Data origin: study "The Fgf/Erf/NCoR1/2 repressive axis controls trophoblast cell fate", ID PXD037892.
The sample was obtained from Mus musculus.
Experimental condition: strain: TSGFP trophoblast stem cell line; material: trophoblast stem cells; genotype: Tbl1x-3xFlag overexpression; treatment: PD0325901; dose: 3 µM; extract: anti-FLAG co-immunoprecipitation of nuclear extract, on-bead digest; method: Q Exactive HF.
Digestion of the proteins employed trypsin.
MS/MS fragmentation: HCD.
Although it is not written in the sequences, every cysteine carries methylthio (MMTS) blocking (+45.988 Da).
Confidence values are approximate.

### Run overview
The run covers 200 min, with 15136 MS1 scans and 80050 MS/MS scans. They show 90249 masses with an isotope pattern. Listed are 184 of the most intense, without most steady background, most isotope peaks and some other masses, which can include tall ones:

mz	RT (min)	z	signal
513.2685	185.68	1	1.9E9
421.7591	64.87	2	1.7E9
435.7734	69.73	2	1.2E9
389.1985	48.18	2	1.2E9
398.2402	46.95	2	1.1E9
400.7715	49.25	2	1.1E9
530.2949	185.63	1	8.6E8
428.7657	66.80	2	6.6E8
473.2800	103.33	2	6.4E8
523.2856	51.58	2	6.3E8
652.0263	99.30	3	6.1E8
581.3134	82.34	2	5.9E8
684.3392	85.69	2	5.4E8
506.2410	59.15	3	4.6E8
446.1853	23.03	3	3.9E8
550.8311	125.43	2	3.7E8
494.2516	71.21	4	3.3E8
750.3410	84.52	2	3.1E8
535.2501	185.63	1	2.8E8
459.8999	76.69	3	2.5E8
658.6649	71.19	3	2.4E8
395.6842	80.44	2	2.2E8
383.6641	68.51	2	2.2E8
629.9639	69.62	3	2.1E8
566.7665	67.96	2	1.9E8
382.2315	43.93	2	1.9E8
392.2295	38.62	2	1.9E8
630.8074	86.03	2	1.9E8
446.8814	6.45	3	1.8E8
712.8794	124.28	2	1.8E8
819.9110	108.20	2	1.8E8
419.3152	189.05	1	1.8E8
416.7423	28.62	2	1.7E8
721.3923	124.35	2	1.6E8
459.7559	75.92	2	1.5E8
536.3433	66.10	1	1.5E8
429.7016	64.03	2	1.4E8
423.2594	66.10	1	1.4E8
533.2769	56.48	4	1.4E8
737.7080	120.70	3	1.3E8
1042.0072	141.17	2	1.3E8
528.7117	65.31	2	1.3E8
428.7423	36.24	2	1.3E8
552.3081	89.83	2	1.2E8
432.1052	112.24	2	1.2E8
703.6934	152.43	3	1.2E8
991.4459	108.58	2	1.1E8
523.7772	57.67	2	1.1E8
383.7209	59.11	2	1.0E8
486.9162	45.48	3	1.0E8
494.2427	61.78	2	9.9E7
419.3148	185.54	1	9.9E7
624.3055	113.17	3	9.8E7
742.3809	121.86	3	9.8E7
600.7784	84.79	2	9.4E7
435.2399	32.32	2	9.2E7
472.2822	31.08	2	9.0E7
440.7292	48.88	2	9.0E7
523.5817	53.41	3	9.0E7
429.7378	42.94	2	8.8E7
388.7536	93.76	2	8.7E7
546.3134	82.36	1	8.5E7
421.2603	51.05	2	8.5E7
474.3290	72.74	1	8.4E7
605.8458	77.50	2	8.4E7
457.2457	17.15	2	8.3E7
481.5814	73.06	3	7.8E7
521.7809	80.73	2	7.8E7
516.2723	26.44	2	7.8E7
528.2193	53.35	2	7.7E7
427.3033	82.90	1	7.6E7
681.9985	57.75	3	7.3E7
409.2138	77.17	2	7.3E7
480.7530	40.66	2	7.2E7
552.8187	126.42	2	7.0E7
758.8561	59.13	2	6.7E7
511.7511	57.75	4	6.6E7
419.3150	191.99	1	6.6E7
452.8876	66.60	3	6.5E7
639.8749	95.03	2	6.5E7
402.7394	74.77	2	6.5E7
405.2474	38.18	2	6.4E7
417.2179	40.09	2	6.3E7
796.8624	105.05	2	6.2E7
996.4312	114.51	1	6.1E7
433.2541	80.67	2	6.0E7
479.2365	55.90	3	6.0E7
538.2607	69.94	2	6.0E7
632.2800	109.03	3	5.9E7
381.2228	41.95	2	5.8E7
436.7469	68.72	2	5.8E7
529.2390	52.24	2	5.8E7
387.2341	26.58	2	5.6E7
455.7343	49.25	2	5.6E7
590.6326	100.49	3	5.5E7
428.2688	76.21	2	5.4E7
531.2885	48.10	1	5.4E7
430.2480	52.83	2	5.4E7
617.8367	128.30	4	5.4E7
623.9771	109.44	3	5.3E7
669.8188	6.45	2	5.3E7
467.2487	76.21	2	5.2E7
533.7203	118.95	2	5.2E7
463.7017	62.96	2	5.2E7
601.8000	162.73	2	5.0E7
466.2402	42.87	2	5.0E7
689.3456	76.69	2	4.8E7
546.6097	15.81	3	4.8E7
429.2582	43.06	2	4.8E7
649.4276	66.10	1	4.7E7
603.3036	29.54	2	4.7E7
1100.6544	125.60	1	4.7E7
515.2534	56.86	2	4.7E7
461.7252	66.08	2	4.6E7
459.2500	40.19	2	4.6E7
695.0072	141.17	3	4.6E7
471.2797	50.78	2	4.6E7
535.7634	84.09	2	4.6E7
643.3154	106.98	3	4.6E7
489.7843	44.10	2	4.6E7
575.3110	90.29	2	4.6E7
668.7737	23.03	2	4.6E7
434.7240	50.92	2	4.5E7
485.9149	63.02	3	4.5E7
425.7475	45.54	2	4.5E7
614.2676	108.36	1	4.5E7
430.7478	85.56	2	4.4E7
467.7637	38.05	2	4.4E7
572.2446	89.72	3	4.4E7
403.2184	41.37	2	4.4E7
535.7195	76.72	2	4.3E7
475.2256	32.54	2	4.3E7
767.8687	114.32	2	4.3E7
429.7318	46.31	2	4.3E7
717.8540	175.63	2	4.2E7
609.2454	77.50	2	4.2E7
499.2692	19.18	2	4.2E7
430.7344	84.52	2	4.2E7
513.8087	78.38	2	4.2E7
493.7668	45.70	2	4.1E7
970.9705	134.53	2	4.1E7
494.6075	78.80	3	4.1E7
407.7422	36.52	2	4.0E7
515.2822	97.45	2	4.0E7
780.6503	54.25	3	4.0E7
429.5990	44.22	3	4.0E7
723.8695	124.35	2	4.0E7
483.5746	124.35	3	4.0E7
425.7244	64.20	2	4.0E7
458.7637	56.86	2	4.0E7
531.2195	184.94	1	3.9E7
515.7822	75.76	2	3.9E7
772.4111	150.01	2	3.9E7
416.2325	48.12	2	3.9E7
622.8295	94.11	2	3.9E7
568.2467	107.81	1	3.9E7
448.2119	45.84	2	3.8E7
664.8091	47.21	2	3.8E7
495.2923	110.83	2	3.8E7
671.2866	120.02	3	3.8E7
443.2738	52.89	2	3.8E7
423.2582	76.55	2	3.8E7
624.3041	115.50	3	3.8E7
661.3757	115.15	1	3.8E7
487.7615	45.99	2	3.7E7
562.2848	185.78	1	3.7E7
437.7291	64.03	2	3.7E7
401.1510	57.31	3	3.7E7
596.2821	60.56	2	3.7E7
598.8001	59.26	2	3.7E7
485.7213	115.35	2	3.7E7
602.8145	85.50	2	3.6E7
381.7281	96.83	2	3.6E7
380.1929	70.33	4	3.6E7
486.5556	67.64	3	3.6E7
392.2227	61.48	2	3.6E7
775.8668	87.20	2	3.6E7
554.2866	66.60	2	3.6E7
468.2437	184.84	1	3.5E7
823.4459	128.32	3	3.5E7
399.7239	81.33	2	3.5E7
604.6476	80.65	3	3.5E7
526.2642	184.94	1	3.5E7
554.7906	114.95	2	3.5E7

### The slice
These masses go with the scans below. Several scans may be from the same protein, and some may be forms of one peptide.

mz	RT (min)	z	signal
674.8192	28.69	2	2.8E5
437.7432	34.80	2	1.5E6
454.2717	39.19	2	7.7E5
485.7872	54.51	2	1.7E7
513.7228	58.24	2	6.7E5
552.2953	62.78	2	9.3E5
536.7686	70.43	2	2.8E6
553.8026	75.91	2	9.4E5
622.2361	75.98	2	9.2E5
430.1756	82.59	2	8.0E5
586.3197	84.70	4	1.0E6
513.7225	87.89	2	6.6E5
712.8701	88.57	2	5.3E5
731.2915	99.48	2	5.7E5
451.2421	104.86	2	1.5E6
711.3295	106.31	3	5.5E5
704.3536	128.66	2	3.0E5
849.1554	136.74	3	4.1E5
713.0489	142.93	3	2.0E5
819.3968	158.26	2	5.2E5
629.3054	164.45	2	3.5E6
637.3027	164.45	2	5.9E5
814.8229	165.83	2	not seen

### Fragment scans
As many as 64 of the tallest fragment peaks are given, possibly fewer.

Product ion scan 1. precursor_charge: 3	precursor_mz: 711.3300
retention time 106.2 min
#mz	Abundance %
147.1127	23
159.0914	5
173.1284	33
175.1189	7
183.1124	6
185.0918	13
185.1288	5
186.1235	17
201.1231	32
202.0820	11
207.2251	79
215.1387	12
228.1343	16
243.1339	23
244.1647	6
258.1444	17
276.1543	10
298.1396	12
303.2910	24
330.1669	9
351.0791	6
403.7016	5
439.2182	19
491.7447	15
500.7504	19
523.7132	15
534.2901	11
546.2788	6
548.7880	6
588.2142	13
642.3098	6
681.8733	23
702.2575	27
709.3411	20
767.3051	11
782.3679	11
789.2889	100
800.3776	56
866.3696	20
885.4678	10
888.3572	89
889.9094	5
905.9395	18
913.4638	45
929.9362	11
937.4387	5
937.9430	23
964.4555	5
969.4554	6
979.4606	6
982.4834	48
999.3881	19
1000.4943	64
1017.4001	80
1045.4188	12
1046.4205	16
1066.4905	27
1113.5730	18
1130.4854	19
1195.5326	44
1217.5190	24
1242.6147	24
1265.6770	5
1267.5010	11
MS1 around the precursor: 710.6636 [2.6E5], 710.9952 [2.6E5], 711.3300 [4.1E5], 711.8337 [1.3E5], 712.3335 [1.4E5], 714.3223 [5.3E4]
Best hit: unassigned

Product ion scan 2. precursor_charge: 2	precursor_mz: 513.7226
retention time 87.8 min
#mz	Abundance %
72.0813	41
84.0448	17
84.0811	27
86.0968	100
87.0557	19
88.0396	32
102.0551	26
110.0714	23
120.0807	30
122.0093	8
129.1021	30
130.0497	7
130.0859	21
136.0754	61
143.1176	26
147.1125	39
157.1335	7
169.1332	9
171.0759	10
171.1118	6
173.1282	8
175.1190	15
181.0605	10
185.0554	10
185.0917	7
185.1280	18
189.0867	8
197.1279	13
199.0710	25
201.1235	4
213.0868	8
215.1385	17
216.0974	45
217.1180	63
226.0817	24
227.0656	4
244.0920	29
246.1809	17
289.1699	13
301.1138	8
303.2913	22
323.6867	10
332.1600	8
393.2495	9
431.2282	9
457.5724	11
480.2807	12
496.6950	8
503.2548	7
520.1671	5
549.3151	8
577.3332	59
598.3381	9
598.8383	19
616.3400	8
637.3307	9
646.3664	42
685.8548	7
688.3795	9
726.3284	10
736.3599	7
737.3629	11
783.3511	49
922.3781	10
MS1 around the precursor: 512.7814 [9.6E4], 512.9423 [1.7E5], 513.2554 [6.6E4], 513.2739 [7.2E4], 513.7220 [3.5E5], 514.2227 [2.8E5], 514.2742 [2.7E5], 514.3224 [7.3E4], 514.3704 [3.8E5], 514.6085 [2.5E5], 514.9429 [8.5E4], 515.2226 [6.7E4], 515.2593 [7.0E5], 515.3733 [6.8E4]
Best hit: NEGCPSFVK
Est. probability: 0.99
Peak assignments: {"y1 +K": 147.1125, "y2 +V": 246.1809, "y3 +F": 393.2495, "y4 +S": 480.2807, "y5 +P": 577.3332, "y5²⁺": 289.1699, "y6 +C": 726.3284, "y7 +G": 783.3511, "b2 +NE": 244.0920, "b3 +G": 301.1138, "y1-H2O": 129.1021, "y1-NH3": 130.0859, "b2-H2O": 226.0817, "b2-NH3": 227.0656, "a1": 87.0557, "a2": 216.0974, "int. PSF": 332.1600, "int. PSFV": 431.2282, "imm. V": 72.0813, "imm. E-H2O": 84.0448, "imm. K-NH3": 84.0811, "imm. E": 102.0551, "imm. F": 120.0807}

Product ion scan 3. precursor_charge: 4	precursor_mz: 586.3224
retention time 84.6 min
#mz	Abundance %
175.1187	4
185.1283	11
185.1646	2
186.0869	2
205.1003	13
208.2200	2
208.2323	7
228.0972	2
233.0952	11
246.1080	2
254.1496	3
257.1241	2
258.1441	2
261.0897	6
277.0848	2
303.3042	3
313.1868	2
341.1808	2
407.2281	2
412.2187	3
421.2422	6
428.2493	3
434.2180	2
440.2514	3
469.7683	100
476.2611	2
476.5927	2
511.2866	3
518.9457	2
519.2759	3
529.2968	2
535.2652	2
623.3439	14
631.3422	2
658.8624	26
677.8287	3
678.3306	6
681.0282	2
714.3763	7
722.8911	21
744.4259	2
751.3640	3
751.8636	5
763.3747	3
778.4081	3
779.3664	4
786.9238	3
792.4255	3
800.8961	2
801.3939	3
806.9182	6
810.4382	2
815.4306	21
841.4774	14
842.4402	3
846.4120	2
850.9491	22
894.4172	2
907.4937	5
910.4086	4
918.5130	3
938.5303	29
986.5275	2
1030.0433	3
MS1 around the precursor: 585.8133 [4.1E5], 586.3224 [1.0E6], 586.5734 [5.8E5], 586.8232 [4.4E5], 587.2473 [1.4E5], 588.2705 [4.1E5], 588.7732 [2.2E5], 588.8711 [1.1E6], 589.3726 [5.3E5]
Best hit: LAVSGTLAGQQAGNRPGPLEHLR
Est. probability: 0.99
Peak assignments: {"y1 +R": 175.1187, "y8": 918.5130, "y11²⁺ +GNR": 623.3439, "y12²⁺ +A": 658.8624, "y13²⁺ +Q": 722.8911, "y14²⁺ +Q": 786.9238, "y15²⁺ +G": 815.4306, "y16²⁺ +A": 850.9491, "y17²⁺ +L": 907.4937, "y19²⁺ +GT": 986.5275, "y20²⁺ +S": 1030.0433, "b2 +LA": 185.1283, "b5 +VSG": 428.2493, "b6 +T": 529.2968, "y13-NH3²⁺": 714.3763, "y14-NH3²⁺": 778.4081, "y15-NH3²⁺": 806.9182, "y16-NH3²⁺": 842.4402, "b6-H2O": 511.2866, "int. SGT-H2O": 228.0972, "int. SGT": 246.1080, "int. AGQ": 257.1241, "int. AVS": 258.1441}
Probable second peptide in the scan: TMPPINLQEK [z=2] - b2 233.0952, y5 631.3422, y6 744.4259, y7 841.4774, y8 938.5303

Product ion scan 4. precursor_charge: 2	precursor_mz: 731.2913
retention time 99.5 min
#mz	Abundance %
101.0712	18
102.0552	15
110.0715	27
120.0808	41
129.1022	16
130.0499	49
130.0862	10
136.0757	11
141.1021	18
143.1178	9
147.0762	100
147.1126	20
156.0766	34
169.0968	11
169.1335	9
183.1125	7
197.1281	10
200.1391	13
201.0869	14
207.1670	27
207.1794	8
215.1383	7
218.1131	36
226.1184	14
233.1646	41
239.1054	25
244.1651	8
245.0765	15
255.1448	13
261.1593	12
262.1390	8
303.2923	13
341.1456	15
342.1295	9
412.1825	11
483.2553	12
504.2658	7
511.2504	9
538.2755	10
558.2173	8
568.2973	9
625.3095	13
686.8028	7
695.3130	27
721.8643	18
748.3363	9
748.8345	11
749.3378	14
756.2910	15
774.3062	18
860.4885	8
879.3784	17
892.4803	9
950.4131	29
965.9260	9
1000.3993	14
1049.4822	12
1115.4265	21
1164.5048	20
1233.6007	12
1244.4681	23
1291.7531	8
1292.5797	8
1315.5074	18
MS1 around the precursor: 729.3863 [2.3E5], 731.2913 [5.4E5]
Best hit: LTWHSCPEDEAQ
Est. probability: 0.99
Peak assignments: {"y1 +Q": 147.0762, "y2 +A": 218.1131, "b2 +LT": 215.1383, "b4 +WH": 538.2755, "b5 +S": 625.3095, "b6 +C": 774.3062, "b8 +PE": 1000.3993, "b9 +D": 1115.4265, "b9²⁺": 558.2173, "b10 +E": 1244.4681, "b11 +A": 1315.5074, "y1-NH3": 130.0499, "y2-NH3": 201.0869, "b2-H2O": 197.1281, "b6-H2O": 756.2910, "int. PED": 342.1295, "imm. Q": 101.0712, "imm. E": 102.0552, "imm. H": 110.0715}
Probable second peptide in the scan: APQDVAMEDLEDK [z=2] - y1 147.1126, b2 169.0968, y2 262.1390, b4 412.1825, y4 504.2658, b5 511.2504, y6 748.3363, y7 879.3784, y8 950.4131, y9 1049.4822, y10 1164.5048

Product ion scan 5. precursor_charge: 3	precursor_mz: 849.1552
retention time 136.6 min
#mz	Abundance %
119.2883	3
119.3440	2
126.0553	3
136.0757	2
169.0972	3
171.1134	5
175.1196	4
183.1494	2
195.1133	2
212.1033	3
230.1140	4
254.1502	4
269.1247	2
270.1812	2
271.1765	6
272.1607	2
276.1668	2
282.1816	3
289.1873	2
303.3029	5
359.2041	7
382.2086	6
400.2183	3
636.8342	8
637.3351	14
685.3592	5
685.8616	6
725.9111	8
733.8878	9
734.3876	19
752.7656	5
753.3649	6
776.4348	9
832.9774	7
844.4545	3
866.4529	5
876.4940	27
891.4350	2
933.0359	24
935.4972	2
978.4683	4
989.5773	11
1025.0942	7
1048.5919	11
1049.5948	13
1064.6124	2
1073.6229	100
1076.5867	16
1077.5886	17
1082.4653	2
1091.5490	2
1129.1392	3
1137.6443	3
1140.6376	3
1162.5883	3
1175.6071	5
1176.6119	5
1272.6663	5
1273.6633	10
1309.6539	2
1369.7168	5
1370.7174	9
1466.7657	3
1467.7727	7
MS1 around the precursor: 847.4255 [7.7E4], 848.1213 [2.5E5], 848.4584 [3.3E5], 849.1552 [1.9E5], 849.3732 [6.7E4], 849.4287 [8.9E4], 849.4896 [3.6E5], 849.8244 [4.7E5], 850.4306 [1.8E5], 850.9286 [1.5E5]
Best hit: LGTQPALLSITPGRPSGSSVLGPLAR
Est. probability: 0.90
Peak assignments: {"y1 +R": 175.1196, "y12": 1140.6376, "y15²⁺ +PGR": 725.9111, "y16²⁺ +T": 776.4348, "y17²⁺ +I": 832.9774, "y18²⁺ +S": 876.4940, "y19²⁺ +L": 933.0359, "y20²⁺ +L": 989.5773, "y21²⁺ +A": 1025.0942, "y22²⁺ +P": 1073.6229, "y23²⁺ +Q": 1137.6443, "b2 +LG": 171.1134, "b3 +T": 272.1607, "b4 +Q": 400.2183, "y22-H2O²⁺": 1064.6124, "y23-NH3²⁺": 1129.1392, "b3-H2O": 254.1502, "b4-H2O": 382.2086, "int. PA": 169.0972, "int. TQ-H2O": 212.1033, "int. TQ": 230.1140, "int. VLG": 270.1812, "int. PAL": 282.1816}
Probable second peptide in the scan: RNPNAAELPLPPPPSFPTIGAETR [z=3] - y2 276.1668, b7 753.3649, y8 844.4545, b8 866.4529, b10 1076.5867, y11 1175.6071, y12 1272.6663, y13 1369.7168, y14 1466.7657

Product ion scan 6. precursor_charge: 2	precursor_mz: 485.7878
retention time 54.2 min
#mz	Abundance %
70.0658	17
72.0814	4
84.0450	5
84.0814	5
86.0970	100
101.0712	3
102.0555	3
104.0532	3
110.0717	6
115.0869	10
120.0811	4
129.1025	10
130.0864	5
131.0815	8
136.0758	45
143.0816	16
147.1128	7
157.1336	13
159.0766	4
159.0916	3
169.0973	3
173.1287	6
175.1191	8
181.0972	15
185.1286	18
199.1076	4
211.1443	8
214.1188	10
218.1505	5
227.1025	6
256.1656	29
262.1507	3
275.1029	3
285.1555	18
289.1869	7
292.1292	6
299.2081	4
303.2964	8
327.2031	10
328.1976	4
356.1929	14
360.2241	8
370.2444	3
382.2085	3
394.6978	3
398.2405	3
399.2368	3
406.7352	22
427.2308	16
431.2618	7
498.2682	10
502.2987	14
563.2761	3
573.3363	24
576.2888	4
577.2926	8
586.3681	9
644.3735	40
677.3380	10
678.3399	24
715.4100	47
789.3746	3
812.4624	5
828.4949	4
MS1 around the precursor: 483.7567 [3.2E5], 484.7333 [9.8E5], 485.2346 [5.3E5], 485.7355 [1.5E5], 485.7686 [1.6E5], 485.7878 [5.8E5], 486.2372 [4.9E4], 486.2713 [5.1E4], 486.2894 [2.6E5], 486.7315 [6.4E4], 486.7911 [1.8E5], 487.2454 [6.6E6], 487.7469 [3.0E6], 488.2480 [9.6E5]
Best hit: AAIAAAAAAAAK
Est. probability: 0.99
Peak assignments: {"y1 +K": 147.1128, "y2 +A": 218.1505, "y3 +A": 289.1869, "y4 +A": 360.2241, "y5 +A": 431.2618, "y6 +A": 502.2987, "y7 +A": 573.3363, "y8 +A": 644.3735, "y9 +A": 715.4100, "y10 +I": 828.4949, "b2 +AA": 143.0816, "b3 +I": 256.1656, "b4 +A": 327.2031, "b5 +A": 398.2405, "y1-H2O": 129.1025, "y1-NH3": 130.0864, "a2": 115.0869, "a4": 299.2081, "a5": 370.2444, "int. AI-CO": 157.1336, "int. AI": 185.1286, "int. AAA": 214.1188, "int. AAAA": 285.1555, "imm. K-NH3": 84.0814, "imm. L/I": 86.0970}

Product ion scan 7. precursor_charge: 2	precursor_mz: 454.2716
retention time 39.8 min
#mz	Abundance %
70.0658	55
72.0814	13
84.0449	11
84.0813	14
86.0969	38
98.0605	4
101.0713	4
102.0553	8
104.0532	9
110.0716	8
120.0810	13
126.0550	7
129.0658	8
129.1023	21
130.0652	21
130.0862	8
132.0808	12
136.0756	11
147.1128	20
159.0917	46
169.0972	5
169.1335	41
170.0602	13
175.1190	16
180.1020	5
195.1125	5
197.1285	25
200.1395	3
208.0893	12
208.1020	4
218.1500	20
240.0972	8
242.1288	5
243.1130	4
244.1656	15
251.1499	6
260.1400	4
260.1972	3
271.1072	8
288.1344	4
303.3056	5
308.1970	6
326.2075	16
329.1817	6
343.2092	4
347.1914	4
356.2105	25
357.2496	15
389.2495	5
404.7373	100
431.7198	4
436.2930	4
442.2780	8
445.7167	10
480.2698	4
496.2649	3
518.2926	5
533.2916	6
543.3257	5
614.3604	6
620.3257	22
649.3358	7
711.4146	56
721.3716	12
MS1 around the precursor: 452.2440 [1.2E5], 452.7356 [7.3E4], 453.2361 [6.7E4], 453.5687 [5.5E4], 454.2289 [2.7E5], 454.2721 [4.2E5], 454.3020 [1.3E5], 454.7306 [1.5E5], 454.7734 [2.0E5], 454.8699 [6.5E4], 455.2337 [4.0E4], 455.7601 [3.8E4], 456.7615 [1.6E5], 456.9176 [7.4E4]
Best hit: VPPATPVAR
Est. probability: 0.99
Peak assignments: {"y1 +R": 175.1190, "y4 +PVA": 442.2780, "y5 +T": 543.3257, "y6 +A": 614.3604, "y7 +P": 711.4146, "y7²⁺": 356.2105, "y8²⁺ +P": 404.7373, "b2 +VP": 197.1285, "a2": 169.1335, "imm. P": 70.0658, "imm. V": 72.0814}

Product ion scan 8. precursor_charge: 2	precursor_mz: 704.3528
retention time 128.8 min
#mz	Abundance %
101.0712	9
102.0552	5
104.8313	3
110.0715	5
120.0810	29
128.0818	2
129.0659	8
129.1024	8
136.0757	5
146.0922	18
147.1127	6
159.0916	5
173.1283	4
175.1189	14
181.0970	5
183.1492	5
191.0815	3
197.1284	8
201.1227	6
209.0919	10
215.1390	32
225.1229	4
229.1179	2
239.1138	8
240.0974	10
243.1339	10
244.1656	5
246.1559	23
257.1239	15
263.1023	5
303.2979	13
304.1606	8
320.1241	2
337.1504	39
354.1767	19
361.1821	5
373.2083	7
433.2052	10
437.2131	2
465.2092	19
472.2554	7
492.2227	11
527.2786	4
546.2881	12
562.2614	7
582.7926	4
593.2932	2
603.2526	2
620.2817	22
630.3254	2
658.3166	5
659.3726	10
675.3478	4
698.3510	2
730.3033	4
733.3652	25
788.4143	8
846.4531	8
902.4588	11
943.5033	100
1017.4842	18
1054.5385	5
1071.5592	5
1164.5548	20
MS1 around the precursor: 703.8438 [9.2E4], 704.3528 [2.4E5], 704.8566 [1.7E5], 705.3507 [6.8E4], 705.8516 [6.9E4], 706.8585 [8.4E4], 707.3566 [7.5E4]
Best hit: (-17.03)-QPQQPLLQMDAR
Est. probability: 0.99
Peak assignments: {"y1 +R": 175.1189, "y2 +A": 246.1559, "y3 +D": 361.1821, "y4 +M": 492.2227, "y5 +Q": 620.2817, "y6 +L": 733.3652, "y7 +L": 846.4531, "y8 +P": 943.5033, "y8²⁺": 472.2554, "y9 +Q": 1071.5592, "b2 +(-17.03)-QP": 209.0919, "b3 +Q": 337.1504, "b4 +Q": 465.2092, "b5 +P": 562.2614, "b6 +L": 675.3478, "y5-NH3": 603.2526, "y9-NH3": 1054.5385, "y9-H2O²⁺": 527.2786, "b2-H2O": 191.0815, "b3-NH3": 320.1241, "b6-NH3": 658.3166, "a2": 181.0970, "a4": 437.2131, "int. QQ": 257.1239, "int. PQQ": 354.1767, "int. PLLQMD": 698.3510, "imm. Q": 101.0712}

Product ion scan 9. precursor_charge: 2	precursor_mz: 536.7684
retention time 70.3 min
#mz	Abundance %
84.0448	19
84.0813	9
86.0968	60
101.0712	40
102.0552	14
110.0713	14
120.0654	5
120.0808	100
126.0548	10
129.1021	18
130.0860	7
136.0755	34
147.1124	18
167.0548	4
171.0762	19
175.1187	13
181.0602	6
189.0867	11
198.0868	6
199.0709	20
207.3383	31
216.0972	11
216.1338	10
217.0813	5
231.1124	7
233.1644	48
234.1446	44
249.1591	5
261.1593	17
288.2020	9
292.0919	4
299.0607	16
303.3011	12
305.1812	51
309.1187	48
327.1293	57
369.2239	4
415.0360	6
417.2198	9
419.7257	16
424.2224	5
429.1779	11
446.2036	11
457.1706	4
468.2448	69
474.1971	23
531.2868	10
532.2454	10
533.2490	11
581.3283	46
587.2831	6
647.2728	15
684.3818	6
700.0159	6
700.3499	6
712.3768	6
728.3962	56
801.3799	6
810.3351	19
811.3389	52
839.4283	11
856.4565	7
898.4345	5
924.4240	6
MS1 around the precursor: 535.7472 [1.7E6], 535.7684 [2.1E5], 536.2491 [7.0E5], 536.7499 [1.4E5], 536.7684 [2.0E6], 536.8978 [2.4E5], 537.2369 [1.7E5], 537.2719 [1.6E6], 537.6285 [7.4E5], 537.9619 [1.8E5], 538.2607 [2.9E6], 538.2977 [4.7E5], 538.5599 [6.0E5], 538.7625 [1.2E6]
Best hit: ESQFLYASK
Est. probability: 0.99
Peak assignments: {"y1 +K": 147.1124, "y2 +S": 234.1446, "y3 +A": 305.1812, "y4 +Y": 468.2448, "y5 +L": 581.3283, "y6 +F": 728.3962, "y7 +Q": 856.4565, "b2 +ES": 217.0813, "y1-H2O": 129.1021, "y1-NH3": 130.0860, "y2-H2O": 216.1338, "y7-NH3": 839.4283, "y7-H2O²⁺": 419.7257, "b2-H2O": 199.0709, "b3-H2O": 327.1293, "b4-H2O": 474.1971, "b5-H2O": 587.2831, "a1": 102.0552, "a2": 189.0867, "int. SQ-H2O": 198.0868, "int. SQ": 216.0972, "int. FL-CO": 233.1644, "int. FL": 261.1593, "int. FLY": 424.2224, "imm. E-H2O": 84.0448, "imm. K-NH3": 84.0813, "imm. L/I": 86.0968, "imm. Q": 101.0712, "imm. F": 120.0808, "imm. Y": 136.0755}

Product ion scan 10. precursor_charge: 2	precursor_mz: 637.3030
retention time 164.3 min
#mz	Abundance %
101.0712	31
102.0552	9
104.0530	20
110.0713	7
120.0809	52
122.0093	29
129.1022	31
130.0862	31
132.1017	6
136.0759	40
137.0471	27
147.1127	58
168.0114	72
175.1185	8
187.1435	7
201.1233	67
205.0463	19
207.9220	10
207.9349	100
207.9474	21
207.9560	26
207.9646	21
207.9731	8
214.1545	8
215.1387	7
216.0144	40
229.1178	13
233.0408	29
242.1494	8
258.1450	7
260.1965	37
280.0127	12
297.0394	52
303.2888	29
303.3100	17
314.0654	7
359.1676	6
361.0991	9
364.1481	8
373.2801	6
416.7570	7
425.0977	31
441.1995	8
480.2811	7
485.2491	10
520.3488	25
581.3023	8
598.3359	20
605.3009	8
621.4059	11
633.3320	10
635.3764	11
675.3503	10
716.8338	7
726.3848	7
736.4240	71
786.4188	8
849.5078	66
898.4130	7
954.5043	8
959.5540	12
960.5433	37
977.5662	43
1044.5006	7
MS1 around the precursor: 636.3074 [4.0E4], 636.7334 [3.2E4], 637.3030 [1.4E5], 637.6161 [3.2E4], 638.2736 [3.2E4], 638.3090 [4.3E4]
Best hit: CM(+15.99)QLTDFILK
Est. probability: 0.99
Peak assignments: {"y1 +K": 147.1127, "y2 +L": 260.1965, "y3 +I": 373.2801, "y4 +F": 520.3488, "y5 +D": 635.3764, "y6 +T": 736.4240, "y7 +L": 849.5078, "y8 +Q": 977.5662, "b2 +CM(+15.99)": 297.0394, "b3 +Q": 425.0977, "y1-H2O": 129.1022, "y1-NH3": 130.0862, "y8-H2O": 959.5540, "y8-NH3": 960.5433, "y8-H2O²⁺": 480.2811, "b2-CH4SO": 233.0408, "b3-CH4SO": 361.0991, "a1": 122.0093, "prec-CH4SO²⁺": 605.3009, "int. LT-CO": 187.1435, "int. QL-CO": 214.1545, "int. LT": 215.1387, "int. QL": 242.1494, "int. TDF": 364.1481, "imm. Q": 101.0712, "imm. M": 104.0530, "imm. F": 120.0809}

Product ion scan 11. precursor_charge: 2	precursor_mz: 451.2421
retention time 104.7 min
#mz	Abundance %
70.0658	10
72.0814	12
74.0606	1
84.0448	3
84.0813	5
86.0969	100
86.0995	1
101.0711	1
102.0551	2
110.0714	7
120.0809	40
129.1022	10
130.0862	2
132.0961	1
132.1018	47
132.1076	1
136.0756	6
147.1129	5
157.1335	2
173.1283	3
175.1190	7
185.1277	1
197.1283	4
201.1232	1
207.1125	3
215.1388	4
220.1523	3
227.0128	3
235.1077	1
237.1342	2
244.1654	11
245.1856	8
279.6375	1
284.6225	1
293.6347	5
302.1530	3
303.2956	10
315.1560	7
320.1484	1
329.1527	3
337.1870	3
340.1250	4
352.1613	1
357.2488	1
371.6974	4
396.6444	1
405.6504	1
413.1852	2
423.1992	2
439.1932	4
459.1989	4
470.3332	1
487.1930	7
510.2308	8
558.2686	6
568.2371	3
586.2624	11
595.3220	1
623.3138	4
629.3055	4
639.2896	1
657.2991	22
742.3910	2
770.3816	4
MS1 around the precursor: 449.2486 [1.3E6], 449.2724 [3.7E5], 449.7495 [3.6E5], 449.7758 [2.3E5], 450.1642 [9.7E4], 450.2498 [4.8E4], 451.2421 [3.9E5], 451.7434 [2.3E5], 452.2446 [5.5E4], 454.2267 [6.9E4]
Best hit: no peptide assigned

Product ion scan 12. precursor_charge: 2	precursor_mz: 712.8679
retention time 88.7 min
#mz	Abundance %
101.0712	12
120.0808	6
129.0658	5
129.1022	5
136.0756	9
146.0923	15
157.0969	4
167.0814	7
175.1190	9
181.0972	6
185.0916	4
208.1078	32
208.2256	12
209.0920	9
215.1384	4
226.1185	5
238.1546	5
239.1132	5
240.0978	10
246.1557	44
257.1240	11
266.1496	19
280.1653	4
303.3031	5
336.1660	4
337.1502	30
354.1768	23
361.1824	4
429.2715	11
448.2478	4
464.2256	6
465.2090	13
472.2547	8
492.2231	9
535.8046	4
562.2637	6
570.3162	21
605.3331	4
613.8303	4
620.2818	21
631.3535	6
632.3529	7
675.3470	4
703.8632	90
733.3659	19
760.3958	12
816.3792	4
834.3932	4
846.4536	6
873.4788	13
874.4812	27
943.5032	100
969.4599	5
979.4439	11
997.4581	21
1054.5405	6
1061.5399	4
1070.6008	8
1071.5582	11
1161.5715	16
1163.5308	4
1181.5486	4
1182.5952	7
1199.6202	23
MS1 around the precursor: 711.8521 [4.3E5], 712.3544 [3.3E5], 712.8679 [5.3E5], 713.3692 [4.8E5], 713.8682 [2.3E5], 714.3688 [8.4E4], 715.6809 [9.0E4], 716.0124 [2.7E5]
Against scan 8, the neutral mass is about 17.03 Da heavier. Shared peaks include that scan's y3, y4, y5, y6, y7, y8, y8²⁺ and y9. Shifted by that mass: scan 8's b2 to 226.1185, b3 to 354.1768.
Best hit: QPQQPLLQMDAR
Est. probability: 0.99
Peak assignments: {"y1 +R": 175.1190, "y2 +A": 246.1557, "y3 +D": 361.1824, "y4 +M": 492.2231, "y5 +Q": 620.2818, "y6 +L": 733.3659, "y7 +L": 846.4536, "y8 +P": 943.5032, "y8²⁺": 472.2547, "y9 +Q": 1071.5582, "y10 +Q": 1199.6202, "b2 +QP": 226.1185, "b3 +Q": 354.1768, "y9-NH3": 1054.5405, "y10-NH3": 1182.5952, "b2-H2O": 208.1078, "b2-NH3": 209.0920, "b3-H2O": 336.1660, "b3-NH3": 337.1502, "b4-H2O": 464.2256, "b4-NH3": 465.2090, "b5-NH3": 562.2637, "b6-NH3": 675.3470, "b10-H2O": 1161.5715, "a1": 101.0712, "prec-H2O²⁺": 703.8632, "int. QQ": 257.1240}

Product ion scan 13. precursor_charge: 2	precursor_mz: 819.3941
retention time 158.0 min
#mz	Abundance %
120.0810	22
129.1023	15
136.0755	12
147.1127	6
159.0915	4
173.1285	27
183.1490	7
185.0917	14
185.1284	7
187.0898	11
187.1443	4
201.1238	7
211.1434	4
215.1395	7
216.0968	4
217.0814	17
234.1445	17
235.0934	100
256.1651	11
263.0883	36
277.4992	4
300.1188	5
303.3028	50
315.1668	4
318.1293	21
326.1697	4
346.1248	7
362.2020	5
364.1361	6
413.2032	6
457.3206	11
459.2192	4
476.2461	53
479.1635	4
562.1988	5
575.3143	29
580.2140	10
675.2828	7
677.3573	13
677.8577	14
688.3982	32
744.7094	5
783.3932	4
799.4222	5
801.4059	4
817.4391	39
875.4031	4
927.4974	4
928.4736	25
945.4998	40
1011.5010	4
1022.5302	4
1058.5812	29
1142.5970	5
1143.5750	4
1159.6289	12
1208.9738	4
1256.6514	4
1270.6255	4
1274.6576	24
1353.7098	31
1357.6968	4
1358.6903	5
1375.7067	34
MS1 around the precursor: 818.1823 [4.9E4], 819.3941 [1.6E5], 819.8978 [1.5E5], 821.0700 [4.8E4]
Best hit: CITDTLQELVNQSK
Est. probability: 0.99
Peak assignments: {"y1 +K": 147.1127, "y2 +S": 234.1445, "y3 +Q": 362.2020, "y4 +N": 476.2461, "y5 +V": 575.3143, "y6 +L": 688.3982, "y7 +E": 817.4391, "y8 +Q": 945.4998, "y9 +L": 1058.5812, "y10 +T": 1159.6289, "y11 +D": 1274.6576, "y12 +T": 1375.7067, "b2 +CI": 263.0883, "b3 +T": 364.1361, "b4 +D": 479.1635, "b5 +T": 580.2140, "y1-H2O": 129.1023, "y4-NH3": 459.2192, "y8-H2O": 927.4974, "y8-NH3": 928.4736, "y10-NH3": 1142.5970, "y11-H2O": 1256.6514, "y12-H2O": 1357.6968, "y12-NH3": 1358.6903, "b3-H2O": 346.1248, "b5-H2O": 562.1988, "b6-H2O": 675.2828, "a2": 235.0934, "int. IT-CO": 187.1443, "int. IT": 215.1395, "int. QS": 216.0968, "int. TD": 217.0814, "int. TDT-H2O": 300.1188, "int. TDT": 318.1293}

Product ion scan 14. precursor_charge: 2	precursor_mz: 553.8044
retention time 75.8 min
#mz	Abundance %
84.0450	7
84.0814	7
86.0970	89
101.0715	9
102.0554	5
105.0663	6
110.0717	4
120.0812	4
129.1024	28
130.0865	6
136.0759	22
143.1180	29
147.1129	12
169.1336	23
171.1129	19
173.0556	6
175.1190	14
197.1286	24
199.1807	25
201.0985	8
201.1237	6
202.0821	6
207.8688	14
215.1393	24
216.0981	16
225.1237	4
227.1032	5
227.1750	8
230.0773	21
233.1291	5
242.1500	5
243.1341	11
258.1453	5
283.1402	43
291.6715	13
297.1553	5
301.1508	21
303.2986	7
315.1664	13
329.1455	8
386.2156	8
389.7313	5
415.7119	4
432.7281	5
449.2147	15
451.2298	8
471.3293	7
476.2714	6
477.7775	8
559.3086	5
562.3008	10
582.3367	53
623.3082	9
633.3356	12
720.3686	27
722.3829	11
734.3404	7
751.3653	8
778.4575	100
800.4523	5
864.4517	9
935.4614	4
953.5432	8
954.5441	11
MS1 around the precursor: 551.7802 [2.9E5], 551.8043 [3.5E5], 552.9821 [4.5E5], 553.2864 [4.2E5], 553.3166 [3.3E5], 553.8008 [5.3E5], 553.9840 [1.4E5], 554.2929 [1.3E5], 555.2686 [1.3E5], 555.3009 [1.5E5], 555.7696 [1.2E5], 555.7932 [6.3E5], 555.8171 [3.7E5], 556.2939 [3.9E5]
Best hit: GDGVPVPVPNR
Est. probability: 0.90
Peak assignments: {"y1 +R": 175.1190, "y3 +PN": 386.2156, "y5 +PV": 582.3367, "y5²⁺": 291.6715, "y7 +PV": 778.4575, "y7²⁺": 389.7313, "b2 +GD": 173.0556, "b3 +G": 230.0773, "b4 +V": 329.1455, "a3": 202.0821, "a4": 301.1508}

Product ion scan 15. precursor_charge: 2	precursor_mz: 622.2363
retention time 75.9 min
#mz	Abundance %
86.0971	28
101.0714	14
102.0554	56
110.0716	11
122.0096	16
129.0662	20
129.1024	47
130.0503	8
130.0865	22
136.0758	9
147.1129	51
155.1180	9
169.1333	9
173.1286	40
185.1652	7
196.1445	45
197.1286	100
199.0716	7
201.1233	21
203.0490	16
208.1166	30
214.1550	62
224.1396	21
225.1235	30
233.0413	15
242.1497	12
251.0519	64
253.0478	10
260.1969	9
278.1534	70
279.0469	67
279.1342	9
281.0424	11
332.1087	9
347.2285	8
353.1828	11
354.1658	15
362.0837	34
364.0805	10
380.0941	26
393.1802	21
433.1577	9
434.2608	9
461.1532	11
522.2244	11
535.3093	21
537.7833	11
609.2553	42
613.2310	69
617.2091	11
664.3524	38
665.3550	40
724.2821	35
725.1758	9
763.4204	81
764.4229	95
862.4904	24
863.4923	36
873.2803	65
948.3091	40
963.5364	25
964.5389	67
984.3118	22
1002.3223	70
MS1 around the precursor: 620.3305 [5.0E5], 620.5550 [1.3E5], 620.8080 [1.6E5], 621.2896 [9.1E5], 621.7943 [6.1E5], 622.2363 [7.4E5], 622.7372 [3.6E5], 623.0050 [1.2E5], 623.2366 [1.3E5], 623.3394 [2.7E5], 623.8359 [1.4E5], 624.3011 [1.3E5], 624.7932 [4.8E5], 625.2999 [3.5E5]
Best hit: QIECDSEDMK
Est. probability: 0.99
Peak assignments: {"y1 +K": 147.1129, "y2 +M": 278.1534, "y3 +D": 393.1802, "y4 +E": 522.2244, "y5 +S": 609.2553, "y6 +D": 724.2821, "y7 +C": 873.2803, "y8 +E": 1002.3223, "b2 +QI": 242.1497, "y1-H2O": 129.1024, "y1-NH3": 130.0865, "y8-H2O": 984.3118, "b2-H2O": 224.1396, "b2-NH3": 225.1235, "b3-H2O": 353.1828, "b3-NH3": 354.1658, "b5-H2O": 617.2091, "b8-H2O": 948.3091, "a1": 101.0714, "a2": 214.1550, "prec-H2O²⁺": 613.2310, "int. DSE": 332.1087, "imm. L/I": 86.0971, "imm. E": 102.0554}

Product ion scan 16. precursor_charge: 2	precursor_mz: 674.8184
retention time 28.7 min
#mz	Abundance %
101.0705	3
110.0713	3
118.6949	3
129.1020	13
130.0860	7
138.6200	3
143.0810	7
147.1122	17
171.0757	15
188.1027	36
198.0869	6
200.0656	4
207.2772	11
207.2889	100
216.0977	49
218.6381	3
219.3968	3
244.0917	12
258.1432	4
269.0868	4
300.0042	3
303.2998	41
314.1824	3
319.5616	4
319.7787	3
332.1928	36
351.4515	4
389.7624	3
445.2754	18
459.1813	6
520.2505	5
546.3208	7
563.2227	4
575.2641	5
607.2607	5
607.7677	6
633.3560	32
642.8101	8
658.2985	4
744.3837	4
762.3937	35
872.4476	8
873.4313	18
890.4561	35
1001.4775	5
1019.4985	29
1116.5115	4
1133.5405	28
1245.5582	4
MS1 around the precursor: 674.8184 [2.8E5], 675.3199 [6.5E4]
Best hit: NTNEQESTLGQK
Est. probability: 0.99
Peak assignments: {"y1 +K": 147.1122, "y3 +GQ": 332.1928, "y4 +L": 445.2754, "y5 +T": 546.3208, "y6 +S": 633.3560, "y7 +E": 762.3937, "y8 +Q": 890.4561, "y9 +E": 1019.4985, "y10 +N": 1133.5405, "b2 +NT": 216.0977, "b4 +NE": 459.1813, "y1-H2O": 129.1020, "y1-NH3": 130.0860, "y2-NH3": 258.1432, "y3-H2O": 314.1824, "y7-H2O": 744.3837, "y8-H2O": 872.4476, "y8-NH3": 873.4313, "y9-H2O": 1001.4775, "y10-NH3": 1116.5115, "b2-H2O": 198.0869, "a2": 188.1027, "int. NE": 244.0917, "imm. Q": 101.0705}

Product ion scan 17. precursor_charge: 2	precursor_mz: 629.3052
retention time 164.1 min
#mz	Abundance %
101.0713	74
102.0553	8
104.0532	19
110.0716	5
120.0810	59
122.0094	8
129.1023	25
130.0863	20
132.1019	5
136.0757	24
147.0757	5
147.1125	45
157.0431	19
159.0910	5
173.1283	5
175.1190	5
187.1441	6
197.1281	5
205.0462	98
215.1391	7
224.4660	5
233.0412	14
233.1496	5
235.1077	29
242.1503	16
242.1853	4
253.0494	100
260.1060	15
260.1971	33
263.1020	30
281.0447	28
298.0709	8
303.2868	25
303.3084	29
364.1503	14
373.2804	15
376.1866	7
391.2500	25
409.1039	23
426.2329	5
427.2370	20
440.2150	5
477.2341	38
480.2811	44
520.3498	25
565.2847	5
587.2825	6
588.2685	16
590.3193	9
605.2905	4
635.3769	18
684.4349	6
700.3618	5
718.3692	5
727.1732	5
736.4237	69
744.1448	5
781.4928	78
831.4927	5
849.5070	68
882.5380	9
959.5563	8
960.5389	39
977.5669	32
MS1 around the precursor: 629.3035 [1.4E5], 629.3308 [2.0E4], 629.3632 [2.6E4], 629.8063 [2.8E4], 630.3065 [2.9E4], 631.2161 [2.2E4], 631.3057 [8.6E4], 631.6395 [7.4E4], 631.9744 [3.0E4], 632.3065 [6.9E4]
Relative to scan 10, this peptide measures about 16.00 Da lighter. The peaks in common include that scan's y1, y2, y3, y4, y5, y6, y7 and y8. Shifted by that mass: that scan's b2 to 281.0447, b3 to 409.1039.
Best hit: CMQLTDFILK
Est. probability: 0.99
Peak assignments: {"y1 +K": 147.1125, "y2 +L": 260.1971, "y3 +I": 373.2804, "y4 +F": 520.3498, "y5 +D": 635.3769, "y6 +T": 736.4237, "y7 +L": 849.5070, "y8 +Q": 977.5669, "b2 +CM": 281.0447, "b3 +Q": 409.1039, "y1-H2O": 129.1023, "y1-NH3": 130.0863, "y2-H2O": 242.1853, "y7-H2O": 831.4927, "y8-H2O": 959.5563, "y8-NH3": 960.5389, "y8-H2O²⁺": 480.2811, "a1": 122.0094, "a2": 253.0494, "int. LT-CO": 187.1441, "int. LT-H2O": 197.1281, "int. LT": 215.1391, "int. DF-CO": 235.1077, "int. QL": 242.1503, "int. MQ": 260.1060, "int. DF": 263.1020, "int. TDF": 364.1503, "int. DFI": 376.1866, "int. LTDF": 477.2341, "imm. Q": 101.0713, "imm. M": 104.0532, "imm. F": 120.0810}

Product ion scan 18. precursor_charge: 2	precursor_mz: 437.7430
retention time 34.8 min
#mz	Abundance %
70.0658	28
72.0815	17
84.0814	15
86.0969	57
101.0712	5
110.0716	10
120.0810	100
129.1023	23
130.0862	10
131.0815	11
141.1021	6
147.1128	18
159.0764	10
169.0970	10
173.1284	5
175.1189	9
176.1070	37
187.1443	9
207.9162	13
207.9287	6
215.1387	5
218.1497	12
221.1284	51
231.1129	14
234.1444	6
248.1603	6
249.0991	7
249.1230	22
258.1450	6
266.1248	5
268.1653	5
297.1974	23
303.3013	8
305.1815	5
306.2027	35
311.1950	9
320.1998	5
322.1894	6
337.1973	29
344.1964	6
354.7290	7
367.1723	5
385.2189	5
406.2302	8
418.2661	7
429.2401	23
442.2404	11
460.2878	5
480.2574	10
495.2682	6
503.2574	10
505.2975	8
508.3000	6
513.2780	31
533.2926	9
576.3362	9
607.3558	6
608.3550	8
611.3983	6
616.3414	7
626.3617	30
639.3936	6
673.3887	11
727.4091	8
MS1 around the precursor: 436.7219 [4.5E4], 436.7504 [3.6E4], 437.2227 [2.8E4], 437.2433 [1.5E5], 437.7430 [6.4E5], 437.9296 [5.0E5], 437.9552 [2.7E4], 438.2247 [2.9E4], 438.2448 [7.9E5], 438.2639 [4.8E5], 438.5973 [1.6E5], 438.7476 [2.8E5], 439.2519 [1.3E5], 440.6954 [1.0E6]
Best hit: FTLAGHTK
Est. probability: 0.99
Peak assignments: {"y1 +K": 147.1128, "y2 +T": 248.1603, "y3 +H": 385.2189, "y4 +G": 442.2404, "y5 +A": 513.2780, "y6 +L": 626.3617, "y7 +T": 727.4091, "b2 +FT": 249.1230, "y1-H2O": 129.1023, "y1-NH3": 130.0862, "y5-H2O": 495.2682, "y6-H2O": 608.3550, "b2-H2O": 231.1129, "b3-H2O": 344.1964, "a2": 221.1284, "int. TL-CO": 187.1443, "int. TL": 215.1387, "int. AGH": 266.1248, "int. AGHT": 367.1723, "imm. K-NH3": 84.0814, "imm. L/I": 86.0969, "imm. H": 110.0716, "imm. F": 120.0810}
Probable second peptide in the scan: GRKPSLPAVTASK [z=3] - y2 234.1444, y3 305.1815, y4 406.2302, y5 505.2975, y6 576.3362, b6 639.3936, y7 673.3887

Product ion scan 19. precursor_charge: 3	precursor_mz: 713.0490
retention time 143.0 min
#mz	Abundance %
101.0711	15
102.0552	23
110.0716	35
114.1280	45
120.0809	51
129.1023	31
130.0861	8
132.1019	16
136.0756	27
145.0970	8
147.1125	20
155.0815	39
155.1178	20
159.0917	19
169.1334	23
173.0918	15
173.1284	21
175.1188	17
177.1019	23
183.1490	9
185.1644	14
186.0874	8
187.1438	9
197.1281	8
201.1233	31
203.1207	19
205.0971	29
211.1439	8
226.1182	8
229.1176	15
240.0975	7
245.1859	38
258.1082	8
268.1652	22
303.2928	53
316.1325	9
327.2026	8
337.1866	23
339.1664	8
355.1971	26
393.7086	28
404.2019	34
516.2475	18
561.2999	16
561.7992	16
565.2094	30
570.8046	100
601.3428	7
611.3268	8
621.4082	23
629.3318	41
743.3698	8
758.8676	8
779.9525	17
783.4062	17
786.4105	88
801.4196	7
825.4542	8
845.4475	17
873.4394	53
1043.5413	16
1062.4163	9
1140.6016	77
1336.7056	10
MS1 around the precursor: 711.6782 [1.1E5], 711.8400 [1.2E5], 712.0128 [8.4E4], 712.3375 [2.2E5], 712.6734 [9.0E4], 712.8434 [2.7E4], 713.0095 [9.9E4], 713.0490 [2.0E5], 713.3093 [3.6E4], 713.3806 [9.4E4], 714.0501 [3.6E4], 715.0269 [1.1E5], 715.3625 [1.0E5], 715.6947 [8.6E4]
Best hit: ATPMSSLLPVPGLSPQGQQTK
Est. probability: 0.90
Peak assignments: {"y1 +K": 147.1125, "y5": 561.2999, "y7 +PQ": 786.4105, "y7²⁺": 393.7086, "y8 +S": 873.4394, "y10 +GL": 1043.5413, "y11 +P": 1140.6016, "y11²⁺": 570.8046, "y13 +PV": 1336.7056, "y16²⁺ +SLL": 825.4542, "b2 +AT": 173.0918, "b8": 801.4196, "y1-H2O": 129.1023, "y1-NH3": 130.0861, "y11-H2O²⁺": 561.7992, "y12-H2O²⁺": 611.3268, "b2-H2O": 155.0815, "b8-H2O": 783.4062, "a2": 145.0970, "int. PGL": 268.1652, "int. PMS": 316.1325, "int. PGLS": 355.1971, "int. PMSSL": 516.2475, "int. PMSSLL": 629.3318, "imm. Q": 101.0711}

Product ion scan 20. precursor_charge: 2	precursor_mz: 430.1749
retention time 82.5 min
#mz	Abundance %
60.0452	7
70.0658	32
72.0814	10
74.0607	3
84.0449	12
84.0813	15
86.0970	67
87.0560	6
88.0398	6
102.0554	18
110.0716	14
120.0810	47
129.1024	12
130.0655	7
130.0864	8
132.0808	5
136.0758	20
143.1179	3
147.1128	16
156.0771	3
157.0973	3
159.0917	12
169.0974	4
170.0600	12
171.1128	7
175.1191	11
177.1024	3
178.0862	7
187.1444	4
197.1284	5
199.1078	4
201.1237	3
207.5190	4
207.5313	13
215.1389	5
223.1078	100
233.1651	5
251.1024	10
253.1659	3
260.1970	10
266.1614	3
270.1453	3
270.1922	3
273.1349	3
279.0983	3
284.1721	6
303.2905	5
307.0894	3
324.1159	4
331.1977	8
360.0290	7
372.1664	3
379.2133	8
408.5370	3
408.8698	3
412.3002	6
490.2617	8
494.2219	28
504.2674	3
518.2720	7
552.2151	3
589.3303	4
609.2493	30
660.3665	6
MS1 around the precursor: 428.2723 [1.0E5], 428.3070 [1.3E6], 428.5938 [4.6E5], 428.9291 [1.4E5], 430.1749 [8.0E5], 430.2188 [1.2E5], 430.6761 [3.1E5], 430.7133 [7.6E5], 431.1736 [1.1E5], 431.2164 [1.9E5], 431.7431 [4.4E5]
Best hit: SYDGLCR
Est. probability: 0.85
Peak assignments: {"y1 +R": 175.1191, "y2 +C": 324.1159, "y4 +GL": 494.2219, "y5 +D": 609.2493, "b2 +SY": 251.1024, "y2-NH3": 307.0894, "a1": 60.0452, "a2": 223.1078, "int. GL-CO": 143.1179, "int. GL": 171.1128, "int. YD": 279.0983, "imm. L/I": 86.0970, "imm. D": 88.0398, "imm. Y": 136.0758}

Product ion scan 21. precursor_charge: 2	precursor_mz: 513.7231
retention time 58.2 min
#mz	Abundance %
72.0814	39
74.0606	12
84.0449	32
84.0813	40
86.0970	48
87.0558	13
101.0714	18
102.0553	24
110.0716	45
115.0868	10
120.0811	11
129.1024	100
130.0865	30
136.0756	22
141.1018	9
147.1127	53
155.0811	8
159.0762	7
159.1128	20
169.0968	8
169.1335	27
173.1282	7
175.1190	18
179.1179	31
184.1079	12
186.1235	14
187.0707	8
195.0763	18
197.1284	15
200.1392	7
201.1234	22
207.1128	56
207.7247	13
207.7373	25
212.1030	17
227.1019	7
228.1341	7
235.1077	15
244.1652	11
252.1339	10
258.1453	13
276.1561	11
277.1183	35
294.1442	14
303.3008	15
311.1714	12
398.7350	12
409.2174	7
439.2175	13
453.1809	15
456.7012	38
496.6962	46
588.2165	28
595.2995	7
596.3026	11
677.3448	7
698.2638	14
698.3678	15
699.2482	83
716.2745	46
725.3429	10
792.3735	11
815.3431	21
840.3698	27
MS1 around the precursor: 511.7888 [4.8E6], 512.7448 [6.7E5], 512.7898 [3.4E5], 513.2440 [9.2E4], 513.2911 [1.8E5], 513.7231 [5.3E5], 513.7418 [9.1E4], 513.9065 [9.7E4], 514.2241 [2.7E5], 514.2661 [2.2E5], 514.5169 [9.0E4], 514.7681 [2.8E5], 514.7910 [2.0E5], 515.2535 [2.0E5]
Best hit: NPVQCYEK
Est. probability: 0.99
Peak assignments: {"y1 +K": 147.1127, "y2 +E": 276.1561, "y3 +Y": 439.2175, "y5 +QC": 716.2745, "y6 +V": 815.3431, "y7²⁺ +P": 456.7012, "b2 +NP": 212.1030, "b3 +V": 311.1714, "y1-H2O": 129.1024, "y1-NH3": 130.0865, "y2-H2O": 258.1453, "y5-H2O": 698.2638, "y5-NH3": 699.2482, "b2-NH3": 195.0763, "b3-NH3": 294.1442, "a1": 87.0558, "a2": 184.1079, "imm. V": 72.0814, "imm. E-H2O": 84.0449, "imm. K-NH3": 84.0813, "imm. Q": 101.0714, "imm. E": 102.0553, "imm. Y": 136.0756}

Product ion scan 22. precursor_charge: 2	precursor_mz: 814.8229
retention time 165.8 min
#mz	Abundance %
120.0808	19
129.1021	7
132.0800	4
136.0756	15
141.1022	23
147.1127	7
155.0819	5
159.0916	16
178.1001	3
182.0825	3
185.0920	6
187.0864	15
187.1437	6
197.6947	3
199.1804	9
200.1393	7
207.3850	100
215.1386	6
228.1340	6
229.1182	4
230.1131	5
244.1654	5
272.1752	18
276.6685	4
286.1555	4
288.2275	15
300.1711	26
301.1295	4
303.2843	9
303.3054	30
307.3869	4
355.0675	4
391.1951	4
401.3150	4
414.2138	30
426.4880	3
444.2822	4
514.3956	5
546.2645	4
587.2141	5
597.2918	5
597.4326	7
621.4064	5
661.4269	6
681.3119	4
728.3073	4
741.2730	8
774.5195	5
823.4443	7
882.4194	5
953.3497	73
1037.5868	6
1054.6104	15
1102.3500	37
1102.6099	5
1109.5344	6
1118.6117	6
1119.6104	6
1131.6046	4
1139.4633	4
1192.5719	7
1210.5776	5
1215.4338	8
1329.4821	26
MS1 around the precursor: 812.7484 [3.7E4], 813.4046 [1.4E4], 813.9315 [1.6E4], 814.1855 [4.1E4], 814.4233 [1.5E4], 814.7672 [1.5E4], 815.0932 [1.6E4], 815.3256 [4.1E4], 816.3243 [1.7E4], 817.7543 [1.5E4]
Best hit: LWNLCPDNMEACK
Est. probability: 0.99
Peak assignments: {"y1 +K": 147.1127, "y6": 741.2730, "y8 +PD": 953.3497, "y9 +C": 1102.3500, "y10 +L": 1215.4338, "y11 +N": 1329.4821, "b2 +LW": 300.1711, "b3 +N": 414.2138, "y1-H2O": 129.1021, "a2": 272.1752, "int. PDNME": 587.2141, "imm. W": 159.0916}

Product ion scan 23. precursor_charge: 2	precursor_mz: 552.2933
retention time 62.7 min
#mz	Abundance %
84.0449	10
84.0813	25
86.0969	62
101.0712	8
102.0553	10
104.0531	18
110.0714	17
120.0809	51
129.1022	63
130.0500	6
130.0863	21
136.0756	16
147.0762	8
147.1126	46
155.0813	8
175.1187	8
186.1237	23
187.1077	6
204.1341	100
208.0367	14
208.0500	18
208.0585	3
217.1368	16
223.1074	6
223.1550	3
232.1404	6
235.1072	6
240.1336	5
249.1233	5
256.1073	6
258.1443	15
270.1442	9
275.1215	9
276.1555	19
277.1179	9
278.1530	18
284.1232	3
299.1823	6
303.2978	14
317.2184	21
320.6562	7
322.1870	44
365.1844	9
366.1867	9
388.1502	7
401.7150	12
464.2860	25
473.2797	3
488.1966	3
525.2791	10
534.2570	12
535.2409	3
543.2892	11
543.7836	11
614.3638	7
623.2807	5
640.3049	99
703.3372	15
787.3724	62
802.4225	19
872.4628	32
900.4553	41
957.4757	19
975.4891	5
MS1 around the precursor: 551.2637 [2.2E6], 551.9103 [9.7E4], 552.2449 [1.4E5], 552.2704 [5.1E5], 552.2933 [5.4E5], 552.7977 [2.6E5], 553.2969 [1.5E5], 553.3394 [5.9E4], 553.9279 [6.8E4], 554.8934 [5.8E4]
Best hit: RAAPEDFLGK
Est. probability: 0.99
Peak assignments: {"y1 +K": 147.1126, "y2 +G": 204.1341, "y3 +L": 317.2184, "y4 +F": 464.2860, "b3 +RAA": 299.1823, "b5 +PE": 525.2791, "b6 +D": 640.3049, "b6²⁺": 320.6562, "b7 +F": 787.3724, "b8 +L": 900.4553, "b9 +G": 957.4757, "y1-H2O": 129.1022, "y1-NH3": 130.0863, "y2-H2O": 186.1237, "y2-NH3": 187.1077, "b6-NH3": 623.2807, "a8": 872.4628, "prec-H2O²⁺": 543.2892, "prec-NH3²⁺": 543.7836, "int. AAP": 240.1336, "imm. E-H2O": 84.0449, "imm. K-NH3": 84.0813, "imm. L/I": 86.0969, "imm. E": 102.0553, "imm. F": 120.0809}

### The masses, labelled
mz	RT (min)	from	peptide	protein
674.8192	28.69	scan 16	NTNEQESTLGQK	Thoc1
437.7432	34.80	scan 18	FTLAGHTK	Wdr5
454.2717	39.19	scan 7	VPPATPVAR	Arid3b
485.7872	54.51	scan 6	AAIAAAAAAAAK	a variant or close relative of Rpl14
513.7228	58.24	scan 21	NPVQCYEK	Thoc1
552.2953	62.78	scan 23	RAAPEDFLGK	Thoc1
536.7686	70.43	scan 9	ESQFLYASK	Arid3b
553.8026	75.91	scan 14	GDGVPVPVPNR	Arid3b
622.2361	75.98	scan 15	QIECDSEDMK	Thoc1
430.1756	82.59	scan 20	SYDGLCR	Wdr5 (or a close relative)
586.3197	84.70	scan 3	LAVSGTLAGQQAGNRPGPLEHLR	Arid3b
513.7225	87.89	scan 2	NEGCPSFVK	Thoc1
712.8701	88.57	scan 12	QPQQPLLQMDAR	Arid3b
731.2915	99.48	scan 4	LTWHSCPEDEAQ	Cbx3
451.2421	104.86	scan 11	no label	-
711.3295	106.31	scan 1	no label	-
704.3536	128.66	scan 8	(-17.03)-QPQQPLLQMDAR	Arid3b
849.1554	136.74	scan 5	LGTQPALLSITPGRPSGSSVLGPLAR	Arid3b
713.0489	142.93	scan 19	ATPMSSLLPVPGLSPQGQQTK	Arid3b
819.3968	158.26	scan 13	CITDTLQELVNQSK	Nup155
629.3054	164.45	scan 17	CMQLTDFILK	Rpl14
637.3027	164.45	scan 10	CM(+15.99)QLTDFILK	Rpl14
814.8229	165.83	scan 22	LWNLCPDNMEACK	Thoc1

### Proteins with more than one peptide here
- Scans 2, 15, 16, 21, 22 and 23: 6 peptides of THO complex subunit 1 (Thoc1, Q8R3N6). These scans cover residues 190-201, 247-254, 393-401, 416-425, 441-453 and 601-610 of its 657 residues.
- Scans 3, 5, 7, 8, 9, 12, 14 and 19: 7 peptides of AT-rich interactive domain-containing protein 3B (Arid3b, Q9Z1N7). These scans cover residues 15-26, 35-78, 132-152 and 398-431 of its 568 residues.
- Scans 6, 10 and 17: 2 peptides of Large ribosomal subunit protein eL14 (Rpl14, Q9CR57) or of its close relatives.
- Scans 18 and 20: 2 peptides of WD repeat-containing protein 5 (Wdr5, P61965). These scans cover residues 39-46 and 190-196 of its 334 residues. 1 of the peptides could also come from a close relative.